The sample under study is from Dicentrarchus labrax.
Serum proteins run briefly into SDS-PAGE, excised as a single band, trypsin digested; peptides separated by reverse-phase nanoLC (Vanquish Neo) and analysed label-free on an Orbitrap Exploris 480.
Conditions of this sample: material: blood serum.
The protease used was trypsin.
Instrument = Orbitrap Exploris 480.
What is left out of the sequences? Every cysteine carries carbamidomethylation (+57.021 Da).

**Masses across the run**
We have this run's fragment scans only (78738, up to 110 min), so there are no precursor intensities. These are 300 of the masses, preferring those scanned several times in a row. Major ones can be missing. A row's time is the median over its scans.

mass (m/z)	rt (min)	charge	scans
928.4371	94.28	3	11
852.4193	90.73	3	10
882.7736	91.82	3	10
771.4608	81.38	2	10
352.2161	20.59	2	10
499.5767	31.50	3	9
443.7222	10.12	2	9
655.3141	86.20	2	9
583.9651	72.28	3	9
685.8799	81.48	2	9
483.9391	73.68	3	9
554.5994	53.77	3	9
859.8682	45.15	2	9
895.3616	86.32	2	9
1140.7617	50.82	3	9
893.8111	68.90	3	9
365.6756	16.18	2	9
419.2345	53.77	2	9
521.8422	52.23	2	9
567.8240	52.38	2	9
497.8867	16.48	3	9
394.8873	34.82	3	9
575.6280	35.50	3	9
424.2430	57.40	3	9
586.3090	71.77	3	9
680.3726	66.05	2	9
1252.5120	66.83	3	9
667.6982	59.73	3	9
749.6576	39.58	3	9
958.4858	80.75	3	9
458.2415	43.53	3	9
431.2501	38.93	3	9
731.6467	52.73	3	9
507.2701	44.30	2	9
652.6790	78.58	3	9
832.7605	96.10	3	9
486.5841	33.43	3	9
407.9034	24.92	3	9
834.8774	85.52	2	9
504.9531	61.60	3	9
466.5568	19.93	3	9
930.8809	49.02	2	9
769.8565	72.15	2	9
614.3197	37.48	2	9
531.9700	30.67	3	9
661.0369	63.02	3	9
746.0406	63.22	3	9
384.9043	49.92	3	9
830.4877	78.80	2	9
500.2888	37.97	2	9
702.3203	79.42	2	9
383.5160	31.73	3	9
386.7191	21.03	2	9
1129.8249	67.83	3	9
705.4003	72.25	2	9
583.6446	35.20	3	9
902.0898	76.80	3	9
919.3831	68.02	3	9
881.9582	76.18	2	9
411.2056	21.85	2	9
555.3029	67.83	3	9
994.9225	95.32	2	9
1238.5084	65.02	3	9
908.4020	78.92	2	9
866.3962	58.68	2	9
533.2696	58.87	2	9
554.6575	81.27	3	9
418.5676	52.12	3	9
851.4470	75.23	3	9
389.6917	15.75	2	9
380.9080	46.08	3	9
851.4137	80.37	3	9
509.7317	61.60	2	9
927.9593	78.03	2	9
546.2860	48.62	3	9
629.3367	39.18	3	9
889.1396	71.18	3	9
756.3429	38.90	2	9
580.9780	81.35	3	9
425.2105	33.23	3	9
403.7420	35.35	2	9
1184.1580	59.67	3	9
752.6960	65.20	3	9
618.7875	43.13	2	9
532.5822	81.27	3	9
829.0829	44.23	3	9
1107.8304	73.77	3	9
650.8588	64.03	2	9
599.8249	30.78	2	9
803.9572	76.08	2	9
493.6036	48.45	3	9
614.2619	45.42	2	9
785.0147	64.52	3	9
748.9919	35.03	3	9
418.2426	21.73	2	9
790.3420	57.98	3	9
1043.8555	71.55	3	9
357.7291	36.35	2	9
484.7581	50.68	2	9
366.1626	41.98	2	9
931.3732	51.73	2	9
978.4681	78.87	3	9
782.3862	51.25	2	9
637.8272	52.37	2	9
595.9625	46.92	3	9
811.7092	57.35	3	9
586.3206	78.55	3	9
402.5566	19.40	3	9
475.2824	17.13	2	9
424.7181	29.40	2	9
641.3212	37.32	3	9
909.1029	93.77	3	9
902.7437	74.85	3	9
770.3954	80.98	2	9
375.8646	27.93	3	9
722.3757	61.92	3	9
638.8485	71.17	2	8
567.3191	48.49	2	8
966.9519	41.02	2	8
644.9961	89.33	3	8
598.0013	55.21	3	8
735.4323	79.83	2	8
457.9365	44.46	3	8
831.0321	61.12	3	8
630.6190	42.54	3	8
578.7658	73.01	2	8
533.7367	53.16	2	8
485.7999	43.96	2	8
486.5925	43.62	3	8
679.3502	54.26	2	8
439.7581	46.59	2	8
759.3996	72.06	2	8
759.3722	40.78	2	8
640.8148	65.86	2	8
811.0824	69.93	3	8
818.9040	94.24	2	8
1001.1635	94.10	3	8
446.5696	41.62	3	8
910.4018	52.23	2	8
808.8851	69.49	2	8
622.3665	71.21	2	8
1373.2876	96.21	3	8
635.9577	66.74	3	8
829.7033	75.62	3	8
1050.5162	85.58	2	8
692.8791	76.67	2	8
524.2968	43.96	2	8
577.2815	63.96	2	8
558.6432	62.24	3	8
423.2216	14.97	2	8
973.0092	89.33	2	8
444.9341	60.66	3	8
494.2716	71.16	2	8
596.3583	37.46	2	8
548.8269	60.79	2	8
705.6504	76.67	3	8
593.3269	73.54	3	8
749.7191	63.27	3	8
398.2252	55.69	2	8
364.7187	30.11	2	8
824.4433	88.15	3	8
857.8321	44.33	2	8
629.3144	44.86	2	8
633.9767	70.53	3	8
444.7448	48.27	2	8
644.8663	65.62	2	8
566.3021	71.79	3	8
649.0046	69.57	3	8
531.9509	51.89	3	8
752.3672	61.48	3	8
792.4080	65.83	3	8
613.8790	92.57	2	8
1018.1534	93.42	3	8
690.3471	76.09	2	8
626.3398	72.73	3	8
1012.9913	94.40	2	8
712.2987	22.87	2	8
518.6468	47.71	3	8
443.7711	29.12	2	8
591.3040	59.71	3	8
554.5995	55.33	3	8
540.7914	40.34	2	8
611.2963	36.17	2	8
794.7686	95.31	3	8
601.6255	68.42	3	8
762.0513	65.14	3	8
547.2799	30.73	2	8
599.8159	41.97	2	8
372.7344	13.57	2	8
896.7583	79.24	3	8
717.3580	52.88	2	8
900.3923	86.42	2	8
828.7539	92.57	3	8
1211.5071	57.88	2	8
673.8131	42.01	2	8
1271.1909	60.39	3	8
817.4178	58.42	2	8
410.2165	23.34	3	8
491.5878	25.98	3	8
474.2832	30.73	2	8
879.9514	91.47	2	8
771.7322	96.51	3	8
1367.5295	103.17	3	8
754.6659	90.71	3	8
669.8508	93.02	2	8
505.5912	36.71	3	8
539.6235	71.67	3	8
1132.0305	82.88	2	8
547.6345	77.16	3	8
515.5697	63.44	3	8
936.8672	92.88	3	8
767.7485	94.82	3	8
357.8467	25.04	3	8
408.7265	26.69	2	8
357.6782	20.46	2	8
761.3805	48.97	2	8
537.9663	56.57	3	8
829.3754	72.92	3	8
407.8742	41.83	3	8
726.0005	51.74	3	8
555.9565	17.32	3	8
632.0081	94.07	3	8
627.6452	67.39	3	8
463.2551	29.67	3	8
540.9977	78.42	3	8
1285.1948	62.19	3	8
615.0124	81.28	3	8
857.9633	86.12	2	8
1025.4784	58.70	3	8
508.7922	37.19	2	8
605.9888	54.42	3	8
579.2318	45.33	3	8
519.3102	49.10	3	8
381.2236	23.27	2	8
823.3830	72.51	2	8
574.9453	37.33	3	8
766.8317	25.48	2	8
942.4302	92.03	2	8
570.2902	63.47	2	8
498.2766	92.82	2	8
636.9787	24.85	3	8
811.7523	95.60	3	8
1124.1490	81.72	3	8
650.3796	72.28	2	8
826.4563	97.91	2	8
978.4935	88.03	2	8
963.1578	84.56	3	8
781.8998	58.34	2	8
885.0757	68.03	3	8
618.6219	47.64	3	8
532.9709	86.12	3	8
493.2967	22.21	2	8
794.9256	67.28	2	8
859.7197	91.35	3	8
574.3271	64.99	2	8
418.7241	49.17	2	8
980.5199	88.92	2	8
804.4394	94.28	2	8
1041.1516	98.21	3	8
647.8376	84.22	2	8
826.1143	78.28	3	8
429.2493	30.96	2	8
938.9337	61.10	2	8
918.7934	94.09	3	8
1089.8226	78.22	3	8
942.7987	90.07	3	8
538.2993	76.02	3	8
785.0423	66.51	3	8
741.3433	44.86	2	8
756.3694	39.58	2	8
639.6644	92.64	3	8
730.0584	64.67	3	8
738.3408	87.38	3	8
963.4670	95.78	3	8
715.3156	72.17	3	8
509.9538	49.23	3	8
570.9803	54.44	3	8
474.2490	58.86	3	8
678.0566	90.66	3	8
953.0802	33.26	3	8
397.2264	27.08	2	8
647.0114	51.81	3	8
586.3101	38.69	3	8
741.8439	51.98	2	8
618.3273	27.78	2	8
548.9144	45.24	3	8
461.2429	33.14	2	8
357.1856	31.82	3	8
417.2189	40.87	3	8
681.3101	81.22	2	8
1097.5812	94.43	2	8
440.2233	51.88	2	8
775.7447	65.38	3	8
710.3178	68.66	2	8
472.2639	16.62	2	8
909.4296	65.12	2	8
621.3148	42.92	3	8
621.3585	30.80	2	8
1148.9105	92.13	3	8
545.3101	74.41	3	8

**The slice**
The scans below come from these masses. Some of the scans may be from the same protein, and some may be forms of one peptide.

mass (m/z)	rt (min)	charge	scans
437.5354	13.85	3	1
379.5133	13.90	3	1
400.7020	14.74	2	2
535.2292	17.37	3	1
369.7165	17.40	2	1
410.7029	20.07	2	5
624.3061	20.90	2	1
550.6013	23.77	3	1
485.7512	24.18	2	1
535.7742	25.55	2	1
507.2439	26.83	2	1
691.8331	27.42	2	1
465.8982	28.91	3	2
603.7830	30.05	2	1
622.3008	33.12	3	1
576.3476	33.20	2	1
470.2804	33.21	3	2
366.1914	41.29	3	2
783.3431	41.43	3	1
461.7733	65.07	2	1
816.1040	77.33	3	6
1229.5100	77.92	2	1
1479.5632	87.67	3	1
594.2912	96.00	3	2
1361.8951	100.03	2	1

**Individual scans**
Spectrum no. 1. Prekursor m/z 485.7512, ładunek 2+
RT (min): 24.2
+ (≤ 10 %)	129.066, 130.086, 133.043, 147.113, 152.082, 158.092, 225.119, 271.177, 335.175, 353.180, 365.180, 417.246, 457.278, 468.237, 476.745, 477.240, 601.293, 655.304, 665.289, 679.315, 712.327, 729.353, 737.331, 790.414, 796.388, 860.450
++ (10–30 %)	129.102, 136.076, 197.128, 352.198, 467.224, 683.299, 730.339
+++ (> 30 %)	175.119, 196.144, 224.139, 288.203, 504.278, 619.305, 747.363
Leading candidate: ESHLSEIR
Confidence: 95%
Next best: none
Identified fragments:
* 175.12 = y1
* 288.20 = y2
* 417.25 = y3
* 504.28 = y4
* 467.22 = b4
* 683.30 = b6
* 796.39 = b7
* 158.09 = y1-NH3
* 271.18 = y2-NH3
* 665.29 = b6-H2O
* 655.30 = a6
* 476.75 = precursor-H2O^2+
* 477.24 = precursor-NH3^2+

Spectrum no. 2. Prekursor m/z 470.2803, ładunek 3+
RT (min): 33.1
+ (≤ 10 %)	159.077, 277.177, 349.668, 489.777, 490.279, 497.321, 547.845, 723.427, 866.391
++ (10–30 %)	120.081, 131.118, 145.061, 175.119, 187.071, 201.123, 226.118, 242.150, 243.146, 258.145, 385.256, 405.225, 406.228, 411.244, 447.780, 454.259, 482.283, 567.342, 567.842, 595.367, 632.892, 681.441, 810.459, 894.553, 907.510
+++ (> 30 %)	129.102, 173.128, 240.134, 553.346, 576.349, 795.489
Leading candidate: GSLGTVVNKPAPLR
Confidence: 99%
Next best: none
Identified fragments:
* 175.12 = y1
* 385.26 = y3
* 553.35 = y5
* 277.18 = y5^2+
* 681.44 = y6
* 795.49 = y7
* 894.55 = y8
* 447.78 = y8^2+
* 576.35 = y11^2+
* 632.89 = y12^2+
* 145.06 = b2
* 258.15 = b3
* 567.34 = y11-H2O^2+
* 567.84 = y11-NH3^2+
* 240.13 = b3-H2O
* 159.08 = internal GT
* 173.13 = internal SL-CO
* 201.12 = internal SL
* 243.15 = internal NK

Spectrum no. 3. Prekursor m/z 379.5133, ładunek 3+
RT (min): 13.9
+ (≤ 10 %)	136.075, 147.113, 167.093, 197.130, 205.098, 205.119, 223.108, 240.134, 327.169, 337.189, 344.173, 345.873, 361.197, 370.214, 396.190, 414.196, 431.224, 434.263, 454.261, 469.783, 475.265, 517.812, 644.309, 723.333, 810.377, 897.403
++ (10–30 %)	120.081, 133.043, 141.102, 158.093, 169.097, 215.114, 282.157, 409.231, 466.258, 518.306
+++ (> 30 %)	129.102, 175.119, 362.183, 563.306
Leading candidate: PAASSCPGPHR
Confidence: 99%
Next best: none
Identified fragments:
* 175.12 = y1
* 409.23 = y3
* 205.12 = y3^2+
* 466.26 = y4
* 563.31 = y5
* 282.16 = y5^2+
* 723.33 = y6
* 810.38 = y7
* 897.40 = y8
* 169.10 = b2
* 240.13 = b3
* 327.17 = b4
* 414.20 = b5
* 158.09 = y1-NH3
* 396.19 = b5-H2O
* 141.10 = a2
* 133.04 = imm. C(cam)

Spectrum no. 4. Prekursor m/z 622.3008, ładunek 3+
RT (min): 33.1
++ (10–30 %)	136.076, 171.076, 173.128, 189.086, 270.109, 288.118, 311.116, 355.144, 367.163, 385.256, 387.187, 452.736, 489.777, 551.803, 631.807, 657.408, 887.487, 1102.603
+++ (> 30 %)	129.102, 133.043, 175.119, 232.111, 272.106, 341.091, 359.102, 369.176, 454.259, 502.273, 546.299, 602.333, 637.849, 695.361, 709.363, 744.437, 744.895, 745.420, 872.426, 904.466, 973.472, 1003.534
Leading candidate: ESCVDATVVCSGSKPIR
Confidence: 99%
Next best: none
Identified fragments:
* 175.12 = y1
* 385.26 = y3
* 657.41 = y6
* 744.44 = y7
* 904.47 = y8
* 452.74 = y8^2+
* 1003.53 = y9
* 502.27 = y9^2+
* 1102.60 = y10
* 551.80 = y10^2+
* 602.33 = y11^2+
* 637.85 = y12^2+
* 695.36 = y13^2+
* 744.90 = y14^2+
* 359.10 = b3-H2O
* 189.09 = a2
* 270.11 = internal DAT-H2O
* 288.12 = internal DAT
* 387.19 = internal VDAT
* 133.04 = imm. C(cam)

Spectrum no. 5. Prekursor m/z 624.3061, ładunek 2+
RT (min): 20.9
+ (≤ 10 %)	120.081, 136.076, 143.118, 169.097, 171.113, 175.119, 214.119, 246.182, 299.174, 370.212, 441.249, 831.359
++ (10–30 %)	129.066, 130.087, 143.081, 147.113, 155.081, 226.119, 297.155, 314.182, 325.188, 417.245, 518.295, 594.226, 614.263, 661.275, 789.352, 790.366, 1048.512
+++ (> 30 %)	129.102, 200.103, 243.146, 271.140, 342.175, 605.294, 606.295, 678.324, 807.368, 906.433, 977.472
Leading candidate: AGAAAVECTGNVK
Confidence: 99%
Next best: none
Identified fragments:
* 147.11 = y1
* 246.18 = y2
* 417.25 = y4
* 518.30 = y5
* 678.32 = y6
* 807.37 = y7
* 906.43 = y8
* 977.47 = y9
* 1048.51 = y10
* 129.07 = b2
* 200.10 = b3
* 271.14 = b4
* 342.18 = b5
* 441.25 = b6
* 831.36 = b9
* 129.10 = y1-H2O
* 130.09 = y1-NH3
* 789.35 = y7-H2O
* 243.15 = a4
* 314.18 = a5
* 143.08 = internal AA
* 143.12 = internal AV-CO
* 171.11 = internal AV
* 214.12 = internal NV

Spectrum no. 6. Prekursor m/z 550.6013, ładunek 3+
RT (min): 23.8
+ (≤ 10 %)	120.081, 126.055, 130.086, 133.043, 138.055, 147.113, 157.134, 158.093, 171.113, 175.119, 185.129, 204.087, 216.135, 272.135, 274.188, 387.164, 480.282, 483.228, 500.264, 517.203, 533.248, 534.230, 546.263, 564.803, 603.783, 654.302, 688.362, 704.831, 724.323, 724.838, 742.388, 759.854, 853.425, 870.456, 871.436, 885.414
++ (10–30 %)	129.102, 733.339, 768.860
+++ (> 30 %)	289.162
Leading candidate: LAGTTDECSGRVEVR
Confidence: 99%
Next best: none
Identified fragments:
* 175.12 = y1
* 274.19 = y2
* 546.26 = y9^2+
* 603.78 = y10^2+
* 654.30 = y11^2+
* 704.83 = y12^2+
* 733.34 = y13^2+
* 768.86 = y14^2+
* 185.13 = b2
* 158.09 = y1-NH3
* 724.32 = y13-H2O^2+
* 759.85 = y14-H2O^2+
* 157.13 = a2
* 133.04 = imm. C(cam)

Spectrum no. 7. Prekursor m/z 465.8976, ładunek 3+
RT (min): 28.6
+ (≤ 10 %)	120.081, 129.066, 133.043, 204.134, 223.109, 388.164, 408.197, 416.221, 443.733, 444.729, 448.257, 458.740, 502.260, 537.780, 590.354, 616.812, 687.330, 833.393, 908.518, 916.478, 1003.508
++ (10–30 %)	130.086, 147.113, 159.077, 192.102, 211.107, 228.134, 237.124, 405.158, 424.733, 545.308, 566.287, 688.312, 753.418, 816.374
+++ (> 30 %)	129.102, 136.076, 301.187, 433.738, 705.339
Leading candidate: YTGASYYKDSLK
Confidence: 99%
Next best: none
Identified fragments:
* 147.11 = y1
* 590.35 = y5
* 753.42 = y6
* 916.48 = y7
* 458.74 = y7^2+
* 1003.51 = y8
* 502.26 = y8^2+
* 537.78 = y9^2+
* 566.29 = y10^2+
* 616.81 = y11^2+
* 129.10 = y1-H2O
* 130.09 = y1-NH3
* 237.12 = a2
* 136.08 = imm. Y
Probably co-isolated: VQCPFPGK/2 at m/z 466.74, with y2 204.13, b2 228.13, y3 301.19, b3 388.16, y4 448.26, y5 545.31, y6 705.34, y7 833.39

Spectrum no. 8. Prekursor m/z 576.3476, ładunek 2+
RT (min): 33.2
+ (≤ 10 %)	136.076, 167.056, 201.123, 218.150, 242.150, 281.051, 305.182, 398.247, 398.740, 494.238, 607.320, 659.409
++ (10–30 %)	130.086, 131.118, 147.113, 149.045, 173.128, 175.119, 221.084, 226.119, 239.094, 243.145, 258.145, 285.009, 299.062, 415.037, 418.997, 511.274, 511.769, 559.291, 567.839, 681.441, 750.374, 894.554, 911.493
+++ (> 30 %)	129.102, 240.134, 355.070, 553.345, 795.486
Against scan 2, this peptide measures about 257.14 Da lighter. Shared peaks include that scan's y1, y5, y6, y7 and y8.
Leading candidate: GTVVNKPAPLR
Confidence: 99%
Next best: none
Identified fragments:
* 175.12 = y1
* 553.35 = y5
* 681.44 = y6
* 795.49 = y7
* 398.25 = y7^2+
* 894.55 = y8
* 258.15 = b3
* 240.13 = b3-H2O
* 567.84 = precursor-NH3^2+

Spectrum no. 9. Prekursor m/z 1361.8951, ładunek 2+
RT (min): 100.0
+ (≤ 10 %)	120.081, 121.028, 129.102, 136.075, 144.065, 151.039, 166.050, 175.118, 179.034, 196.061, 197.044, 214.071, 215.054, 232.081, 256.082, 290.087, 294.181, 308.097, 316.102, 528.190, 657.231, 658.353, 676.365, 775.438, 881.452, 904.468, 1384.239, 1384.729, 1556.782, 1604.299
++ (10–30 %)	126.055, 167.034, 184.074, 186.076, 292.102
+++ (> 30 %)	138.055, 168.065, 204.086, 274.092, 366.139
Leading candidate: no confident match

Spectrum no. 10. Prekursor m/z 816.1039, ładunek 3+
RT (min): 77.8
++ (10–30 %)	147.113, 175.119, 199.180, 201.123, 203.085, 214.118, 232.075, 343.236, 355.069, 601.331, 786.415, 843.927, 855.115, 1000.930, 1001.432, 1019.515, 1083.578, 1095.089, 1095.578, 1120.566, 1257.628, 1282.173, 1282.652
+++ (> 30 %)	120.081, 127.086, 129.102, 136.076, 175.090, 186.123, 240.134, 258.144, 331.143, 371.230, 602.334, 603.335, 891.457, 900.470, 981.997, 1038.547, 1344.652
Leading candidate: not identified

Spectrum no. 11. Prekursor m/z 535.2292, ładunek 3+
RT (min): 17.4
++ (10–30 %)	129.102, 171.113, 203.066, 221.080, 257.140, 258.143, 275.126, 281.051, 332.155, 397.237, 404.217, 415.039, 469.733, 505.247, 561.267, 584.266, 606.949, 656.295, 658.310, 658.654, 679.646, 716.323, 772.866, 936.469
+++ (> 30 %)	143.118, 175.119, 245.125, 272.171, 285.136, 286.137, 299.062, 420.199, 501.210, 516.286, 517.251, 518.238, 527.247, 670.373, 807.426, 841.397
Leading candidate: HQHHGLEVDNTDDS
Confidence: 90%
Next best: none
Identified fragments:
* 221.08 = y2
* 420.20 = b7^2+
* 469.73 = b8^2+
* 527.25 = b9^2+
* 584.27 = b10^2+
* 203.07 = y2-H2O
* 518.24 = b9-H2O^2+

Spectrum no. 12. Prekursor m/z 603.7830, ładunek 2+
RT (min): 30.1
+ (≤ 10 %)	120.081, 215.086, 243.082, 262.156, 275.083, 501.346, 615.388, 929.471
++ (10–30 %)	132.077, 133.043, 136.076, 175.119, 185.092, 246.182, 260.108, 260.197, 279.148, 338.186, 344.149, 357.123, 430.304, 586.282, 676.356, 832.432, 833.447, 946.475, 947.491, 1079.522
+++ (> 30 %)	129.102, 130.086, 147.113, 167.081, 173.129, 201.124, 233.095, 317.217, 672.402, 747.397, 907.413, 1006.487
Leading candidate: EMNCGNALAVK
Confidence: 99%
Next best: none
Identified fragments:
* 147.11 = y1
* 246.18 = y2
* 317.22 = y3
* 430.30 = y4
* 501.35 = y5
* 615.39 = y6
* 672.40 = y7
* 832.43 = y8
* 946.48 = y9
* 129.10 = y1-H2O
* 130.09 = y1-NH3
* 243.08 = b2-H2O
* 357.12 = b3-H2O
* 233.10 = a2
* 133.04 = imm. C(cam)

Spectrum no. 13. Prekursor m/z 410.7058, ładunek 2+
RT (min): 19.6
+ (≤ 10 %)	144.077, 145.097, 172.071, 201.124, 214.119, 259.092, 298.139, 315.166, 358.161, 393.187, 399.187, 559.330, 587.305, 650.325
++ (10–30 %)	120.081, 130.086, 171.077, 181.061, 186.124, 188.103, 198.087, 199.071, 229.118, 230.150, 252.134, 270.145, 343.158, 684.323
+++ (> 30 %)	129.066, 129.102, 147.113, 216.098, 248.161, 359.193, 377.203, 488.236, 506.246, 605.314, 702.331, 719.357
Leading candidate: KGEEETK
Confidence: 99%
Next best: none
Identified fragments:
* 147.11 = y1
* 248.16 = y2
* 377.20 = y3
* 506.25 = y4
* 186.12 = b2
* 315.17 = b3
* 129.10 = y1-H2O
* 130.09 = y1-NH3
* 230.15 = y2-H2O
* 359.19 = y3-H2O
* 488.24 = y4-H2O
* 298.14 = b3-NH3

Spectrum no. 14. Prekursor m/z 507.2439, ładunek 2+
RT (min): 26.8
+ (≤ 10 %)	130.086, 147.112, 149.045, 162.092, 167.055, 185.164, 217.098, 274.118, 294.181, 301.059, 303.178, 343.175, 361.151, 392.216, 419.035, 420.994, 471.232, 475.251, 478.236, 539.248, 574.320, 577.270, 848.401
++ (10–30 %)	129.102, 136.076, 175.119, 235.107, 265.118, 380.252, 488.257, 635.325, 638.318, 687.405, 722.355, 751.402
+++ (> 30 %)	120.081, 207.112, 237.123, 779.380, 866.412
Leading candidate: FSGSFGQQR
Confidence: 99%
Next best: none
Identified fragments:
* 175.12 = y1
* 303.18 = y2
* 488.26 = y4
* 635.33 = y5
* 722.36 = y6
* 779.38 = y7
* 866.41 = y8
* 235.11 = b2
* 471.23 = y4-NH3
* 848.40 = y8-H2O
* 217.10 = b2-H2O
* 274.12 = b3-H2O
* 361.15 = b4-H2O
* 207.11 = a2
* 120.08 = imm. F

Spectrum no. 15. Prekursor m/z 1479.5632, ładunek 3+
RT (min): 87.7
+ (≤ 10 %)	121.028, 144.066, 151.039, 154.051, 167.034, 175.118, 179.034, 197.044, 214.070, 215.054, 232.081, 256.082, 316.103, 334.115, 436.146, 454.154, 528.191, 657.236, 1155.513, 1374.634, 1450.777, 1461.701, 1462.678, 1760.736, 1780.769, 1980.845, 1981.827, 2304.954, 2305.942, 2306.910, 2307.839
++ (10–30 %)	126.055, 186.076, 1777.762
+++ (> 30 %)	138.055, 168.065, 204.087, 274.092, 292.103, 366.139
Leading candidate: unknown

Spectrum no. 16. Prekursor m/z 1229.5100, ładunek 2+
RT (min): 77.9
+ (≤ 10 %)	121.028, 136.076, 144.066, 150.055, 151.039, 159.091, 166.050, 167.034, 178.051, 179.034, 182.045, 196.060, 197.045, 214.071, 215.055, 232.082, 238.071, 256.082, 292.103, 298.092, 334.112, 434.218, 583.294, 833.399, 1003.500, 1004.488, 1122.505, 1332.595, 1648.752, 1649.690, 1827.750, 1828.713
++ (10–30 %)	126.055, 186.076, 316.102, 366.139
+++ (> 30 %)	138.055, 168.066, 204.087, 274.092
Leading candidate: GQWGTVCDDEWGMTNADVVCR isolated at M+2
Confidence: 45%
Next best: anything else (55%)
Identified fragments:
* 434.22 = y3
* 833.40 = y7
* 1122.51 = y10
* 1649.69 = y14-H2O
* 159.09 = imm. W

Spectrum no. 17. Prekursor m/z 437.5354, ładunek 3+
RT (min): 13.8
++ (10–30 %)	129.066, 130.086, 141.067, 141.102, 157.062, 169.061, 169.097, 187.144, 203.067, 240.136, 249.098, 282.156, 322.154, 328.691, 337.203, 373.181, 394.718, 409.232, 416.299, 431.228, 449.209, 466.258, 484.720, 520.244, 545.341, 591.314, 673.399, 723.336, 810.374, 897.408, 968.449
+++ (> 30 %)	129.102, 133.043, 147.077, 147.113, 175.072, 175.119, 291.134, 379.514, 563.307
Compared with scan 3, this peptide measures about 174.07 Da heavier. Shared peaks include that scan's y1, y3, y4, y5, y5^2+, y6, y7 and y8.
Leading candidate: SSPAASSCPGPHR
Confidence: 99%
Next best: none
Identified fragments:
* 175.12 = y1
* 409.23 = y3
* 466.26 = y4
* 563.31 = y5
* 282.16 = y5^2+
* 723.34 = y6
* 810.37 = y7
* 897.41 = y8
* 449.21 = y8^2+
* 968.45 = y9
* 484.72 = y9^2+
* 520.24 = y10^2+
* 379.51 = y11^3+
* 175.07 = b2
* 157.06 = b2-H2O
* 147.08 = a2
* 240.14 = internal PAA
* 133.04 = imm. C(cam)

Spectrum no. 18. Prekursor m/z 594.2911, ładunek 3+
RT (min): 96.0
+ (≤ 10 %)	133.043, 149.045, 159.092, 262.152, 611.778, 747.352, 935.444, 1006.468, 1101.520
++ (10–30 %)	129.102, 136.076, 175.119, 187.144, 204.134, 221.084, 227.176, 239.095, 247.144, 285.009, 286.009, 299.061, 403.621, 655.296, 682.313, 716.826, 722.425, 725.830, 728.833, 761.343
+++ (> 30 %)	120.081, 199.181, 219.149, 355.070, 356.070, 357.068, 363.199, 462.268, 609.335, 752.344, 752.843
Leading candidate: no reliable match

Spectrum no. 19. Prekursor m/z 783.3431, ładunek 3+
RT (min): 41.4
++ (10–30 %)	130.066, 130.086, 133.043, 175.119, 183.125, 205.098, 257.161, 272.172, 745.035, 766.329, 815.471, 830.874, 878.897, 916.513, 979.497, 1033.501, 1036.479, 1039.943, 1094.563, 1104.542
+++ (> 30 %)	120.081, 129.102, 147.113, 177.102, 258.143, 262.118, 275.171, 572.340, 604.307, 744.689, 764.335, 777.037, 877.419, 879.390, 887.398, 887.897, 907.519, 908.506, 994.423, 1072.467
Leading candidate: GFGVNNCGHGEDAGVICSENVR
Confidence: 90%
Next best: none
Identified fragments:
* 175.12 = y1
* 604.31 = y5
* 764.34 = y6
* 877.42 = y7
* 1033.50 = y9
* 1104.54 = y10
* 994.42 = y18^2+
* 1072.47 = y20^2+
* 205.10 = b2
* 262.12 = b3
* 257.16 = y2-NH3
* 177.10 = a2
* 120.08 = imm. F
* 133.04 = imm. C(cam)

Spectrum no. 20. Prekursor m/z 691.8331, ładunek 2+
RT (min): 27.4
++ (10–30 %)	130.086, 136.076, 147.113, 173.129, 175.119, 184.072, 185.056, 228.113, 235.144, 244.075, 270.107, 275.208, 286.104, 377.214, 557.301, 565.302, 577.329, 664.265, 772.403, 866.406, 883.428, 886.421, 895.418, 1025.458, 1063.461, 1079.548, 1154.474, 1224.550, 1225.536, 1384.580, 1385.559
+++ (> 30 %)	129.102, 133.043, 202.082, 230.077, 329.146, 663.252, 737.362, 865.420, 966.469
Leading candidate: ESSLTQCTVTTR
Confidence: 99%
Next best: none
Identified fragments:
* 175.12 = y1
* 377.21 = y3
* 577.33 = y5
* 737.36 = y6
* 865.42 = y7
* 966.47 = y8
* 1079.55 = y9
* 286.10 = b3-H2O
* 133.04 = imm. C(cam)

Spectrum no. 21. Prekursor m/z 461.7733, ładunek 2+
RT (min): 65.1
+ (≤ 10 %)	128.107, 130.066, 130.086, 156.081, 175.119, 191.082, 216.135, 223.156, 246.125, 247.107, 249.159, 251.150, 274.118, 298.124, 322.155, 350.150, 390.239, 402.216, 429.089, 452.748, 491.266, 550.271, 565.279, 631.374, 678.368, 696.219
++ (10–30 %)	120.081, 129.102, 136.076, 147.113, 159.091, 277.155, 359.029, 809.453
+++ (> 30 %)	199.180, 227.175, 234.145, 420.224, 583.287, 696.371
Leading candidate: LLIYWSK
Confidence: 99%
Next best: none
Identified fragments:
* 147.11 = y1
* 234.15 = y2
* 420.22 = y3
* 583.29 = y4
* 696.37 = y5
* 809.45 = y6
* 227.18 = b2
* 129.10 = y1-H2O
* 130.09 = y1-NH3
* 216.14 = y2-H2O
* 402.22 = y3-H2O
* 565.28 = y4-H2O
* 199.18 = a2
* 246.13 = internal WS-CO
* 249.16 = internal IY-CO
* 274.12 = internal WS
* 277.16 = internal IY
* 322.16 = internal YW-CO
* 350.15 = internal YW
* 390.24 = internal LIY
* 136.08 = imm. Y
* 159.09 = imm. W

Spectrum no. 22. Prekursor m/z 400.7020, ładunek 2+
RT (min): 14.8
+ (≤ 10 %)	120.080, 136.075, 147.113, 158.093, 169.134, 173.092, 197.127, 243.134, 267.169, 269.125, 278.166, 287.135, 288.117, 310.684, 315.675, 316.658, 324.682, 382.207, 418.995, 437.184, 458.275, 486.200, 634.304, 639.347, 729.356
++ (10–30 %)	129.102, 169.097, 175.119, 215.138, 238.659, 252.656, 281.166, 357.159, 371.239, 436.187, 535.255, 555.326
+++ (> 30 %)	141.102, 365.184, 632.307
Leading candidate: APPQMEK
Confidence: 55%
Next best: anything else (45%)
Identified fragments:
* 147.11 = y1
* 535.26 = y4
* 632.31 = y5
* 316.66 = y5^2+
* 729.36 = y6
* 365.18 = y6^2+
* 169.10 = b2
* 129.10 = y1-H2O
* 141.10 = a2
* 357.16 = internal PQM
* 486.20 = internal PQME

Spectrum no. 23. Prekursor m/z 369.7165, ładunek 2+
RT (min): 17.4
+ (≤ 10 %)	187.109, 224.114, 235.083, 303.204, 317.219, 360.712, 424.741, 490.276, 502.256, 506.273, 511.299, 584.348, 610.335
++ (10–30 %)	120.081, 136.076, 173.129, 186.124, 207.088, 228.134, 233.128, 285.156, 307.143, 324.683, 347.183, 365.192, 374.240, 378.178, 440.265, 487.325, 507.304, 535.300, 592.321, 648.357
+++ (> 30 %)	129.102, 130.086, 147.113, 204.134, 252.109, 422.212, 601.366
Leading candidate: HNLGLGK
Confidence: 99%
Next best: none
Identified fragments:
* 147.11 = y1
* 204.13 = y2
* 317.22 = y3
* 374.24 = y4
* 487.33 = y5
* 601.37 = y6
* 252.11 = b2
* 365.19 = b3
* 422.21 = b4
* 535.30 = b5
* 592.32 = b6
* 129.10 = y1-H2O
* 130.09 = y1-NH3
* 186.12 = y2-H2O
* 187.11 = y2-NH3
* 235.08 = b2-NH3
* 347.18 = b3-H2O
* 224.11 = a2
* 507.30 = a5
* 360.71 = precursor-H2O^2+
* 228.13 = internal NL
* 285.16 = internal NLG

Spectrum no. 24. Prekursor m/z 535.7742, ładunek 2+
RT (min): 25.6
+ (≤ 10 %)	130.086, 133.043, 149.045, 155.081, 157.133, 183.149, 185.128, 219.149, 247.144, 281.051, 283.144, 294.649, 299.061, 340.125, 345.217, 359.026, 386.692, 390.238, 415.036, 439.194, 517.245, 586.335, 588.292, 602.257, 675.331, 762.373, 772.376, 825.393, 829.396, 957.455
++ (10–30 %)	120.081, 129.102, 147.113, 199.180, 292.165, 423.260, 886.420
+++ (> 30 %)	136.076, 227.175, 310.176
Leading candidate: LAGGPSPCVGR
Confidence: 90%
Next best: none
Identified fragments:
* 588.29 = y5
* 294.65 = y5^2+
* 772.38 = y7
* 386.69 = y7^2+
* 829.40 = y8
* 886.42 = y9
* 957.46 = y10
* 185.13 = b2
* 157.13 = a2
* 133.04 = imm. C(cam)

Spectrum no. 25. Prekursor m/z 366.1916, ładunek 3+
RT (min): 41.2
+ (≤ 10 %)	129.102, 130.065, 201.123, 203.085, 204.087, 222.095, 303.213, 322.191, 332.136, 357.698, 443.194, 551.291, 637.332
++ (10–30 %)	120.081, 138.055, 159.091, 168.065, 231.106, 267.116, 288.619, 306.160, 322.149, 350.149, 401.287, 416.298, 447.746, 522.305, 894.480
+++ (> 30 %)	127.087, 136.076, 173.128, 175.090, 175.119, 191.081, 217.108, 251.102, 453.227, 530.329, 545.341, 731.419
Leading candidate: AMYWELKR
Confidence: 99%
Next best: none
Identified fragments:
* 175.12 = y1
* 303.21 = y2
* 416.30 = y3
* 545.34 = y4
* 731.42 = y5
* 894.48 = y6
* 447.75 = y6^2+
* 203.09 = b2
* 357.70 = y5-NH3^2+
* 175.09 = a2
* 350.15 = internal YW
* 136.08 = imm. Y
* 159.09 = imm. W

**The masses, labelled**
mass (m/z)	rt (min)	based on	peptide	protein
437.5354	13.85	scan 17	SSPAASSCPGPHR	Cystatin fetuin-B-type domain-containing protein (A0A8C4H2J8)
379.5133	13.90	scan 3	PAASSCPGPHR	Cystatin fetuin-B-type domain-containing protein (A0A8C4H2J8)
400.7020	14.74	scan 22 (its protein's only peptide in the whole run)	APPQMEK (uncertain)	pawr, if the peptide is right (rests on one peptide)
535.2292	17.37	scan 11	HQHHGLEVDNTDDS	Selenoprotein P N-terminal domain-containing protein (A0A8C4GVD2)
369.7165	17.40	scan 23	HNLGLGK	Cystatin fetuin-B-type domain-containing protein (A0A8C4H2J8)
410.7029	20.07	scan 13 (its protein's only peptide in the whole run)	KGEEETK	Histone deacetylase 1 (A0A8C4DCU1) (rests on one peptide)
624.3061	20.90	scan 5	AGAAAVECTGNVK	Soluble scavenger receptor cysteine-rich domain-containing protein SSC5D (A0A8C4EB76)
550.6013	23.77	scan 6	LAGTTDECSGRVEVR	Soluble scavenger receptor cysteine-rich domain-containing protein SSC5D (A0A8C4EB76)
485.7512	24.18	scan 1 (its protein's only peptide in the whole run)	ESHLSEIR	greb1 (rests on one peptide)
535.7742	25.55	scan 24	LAGGPSPCVGR	Soluble scavenger receptor cysteine-rich domain-containing protein SSC5D (A0A8C4EB76)
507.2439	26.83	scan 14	FSGSFGQQR	Soluble scavenger receptor cysteine-rich domain-containing protein SSC5D (A0A8C4EB76)
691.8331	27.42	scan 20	ESSLTQCTVTTR	Soluble scavenger receptor cysteine-rich domain-containing protein SSC5D (A0A8C4EB76)
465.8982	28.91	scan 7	YTGASYYKDSLK	Ig-like domain-containing protein (A0A8C4E3F8)
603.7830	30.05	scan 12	EMNCGNALAVK	Soluble scavenger receptor cysteine-rich domain-containing protein SSC5D (A0A8C4EB76)
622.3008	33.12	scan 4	ESCVDATVVCSGSKPIR	Soluble scavenger receptor cysteine-rich domain-containing protein SSC5D (A0A8C4EB76)
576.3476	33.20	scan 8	GTVVNKPAPLR	Cystatin fetuin-B-type domain-containing protein (A0A8C4H2J8)
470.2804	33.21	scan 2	GSLGTVVNKPAPLR	Cystatin fetuin-B-type domain-containing protein (A0A8C4H2J8)
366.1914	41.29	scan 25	AMYWELKR	Selenoprotein P N-terminal domain-containing protein (A0A8C4GVD2)
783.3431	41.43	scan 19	GFGVNNCGHGEDAGVICSENVR	Soluble scavenger receptor cysteine-rich domain-containing protein SSC5D (A0A8C4EB76)
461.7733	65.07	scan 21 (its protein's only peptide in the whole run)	LLIYWSK	Ig-like domain-containing protein (A0A8P4FXG3) (rests on one peptide)
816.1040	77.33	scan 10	unlabelled	-
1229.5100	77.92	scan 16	GQWGTVCDDEWGMTNADVVCR isolated at M+2 (only a guess)	Soluble scavenger receptor cysteine-rich domain-containing protein SSC5D (A0A8C4EB76), if the peptide is right
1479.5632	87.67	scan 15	unlabelled	-
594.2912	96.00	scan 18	unlabelled	-
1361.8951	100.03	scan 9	unlabelled	-

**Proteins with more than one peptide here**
- Scans 2, 3, 8, 17 and 23: 5 peptides of Cystatin fetuin-B-type domain-containing protein (A0A8C4H2J8). These scans cover residues 316-349 of its 352 residues.
- Scans 4, 5, 6, 12, 14, 19, 20 and 24: 8 peptides of Soluble scavenger receptor cysteine-rich domain-containing protein SSC5D (LOC127367859, A0A8C4EB76). These scans cover residues 117-138, 222-238, 277-287, 589-597, 610-621, 625-648 and 743-757 of its 1270 residues. Scan 16 may belong here too.
- Scans 11 and 25: 2 peptides of Selenoprotein P N-terminal domain-containing protein (A0A8C4GVD2). These scans cover residues 12-19 and 165-178 of its 178 residues.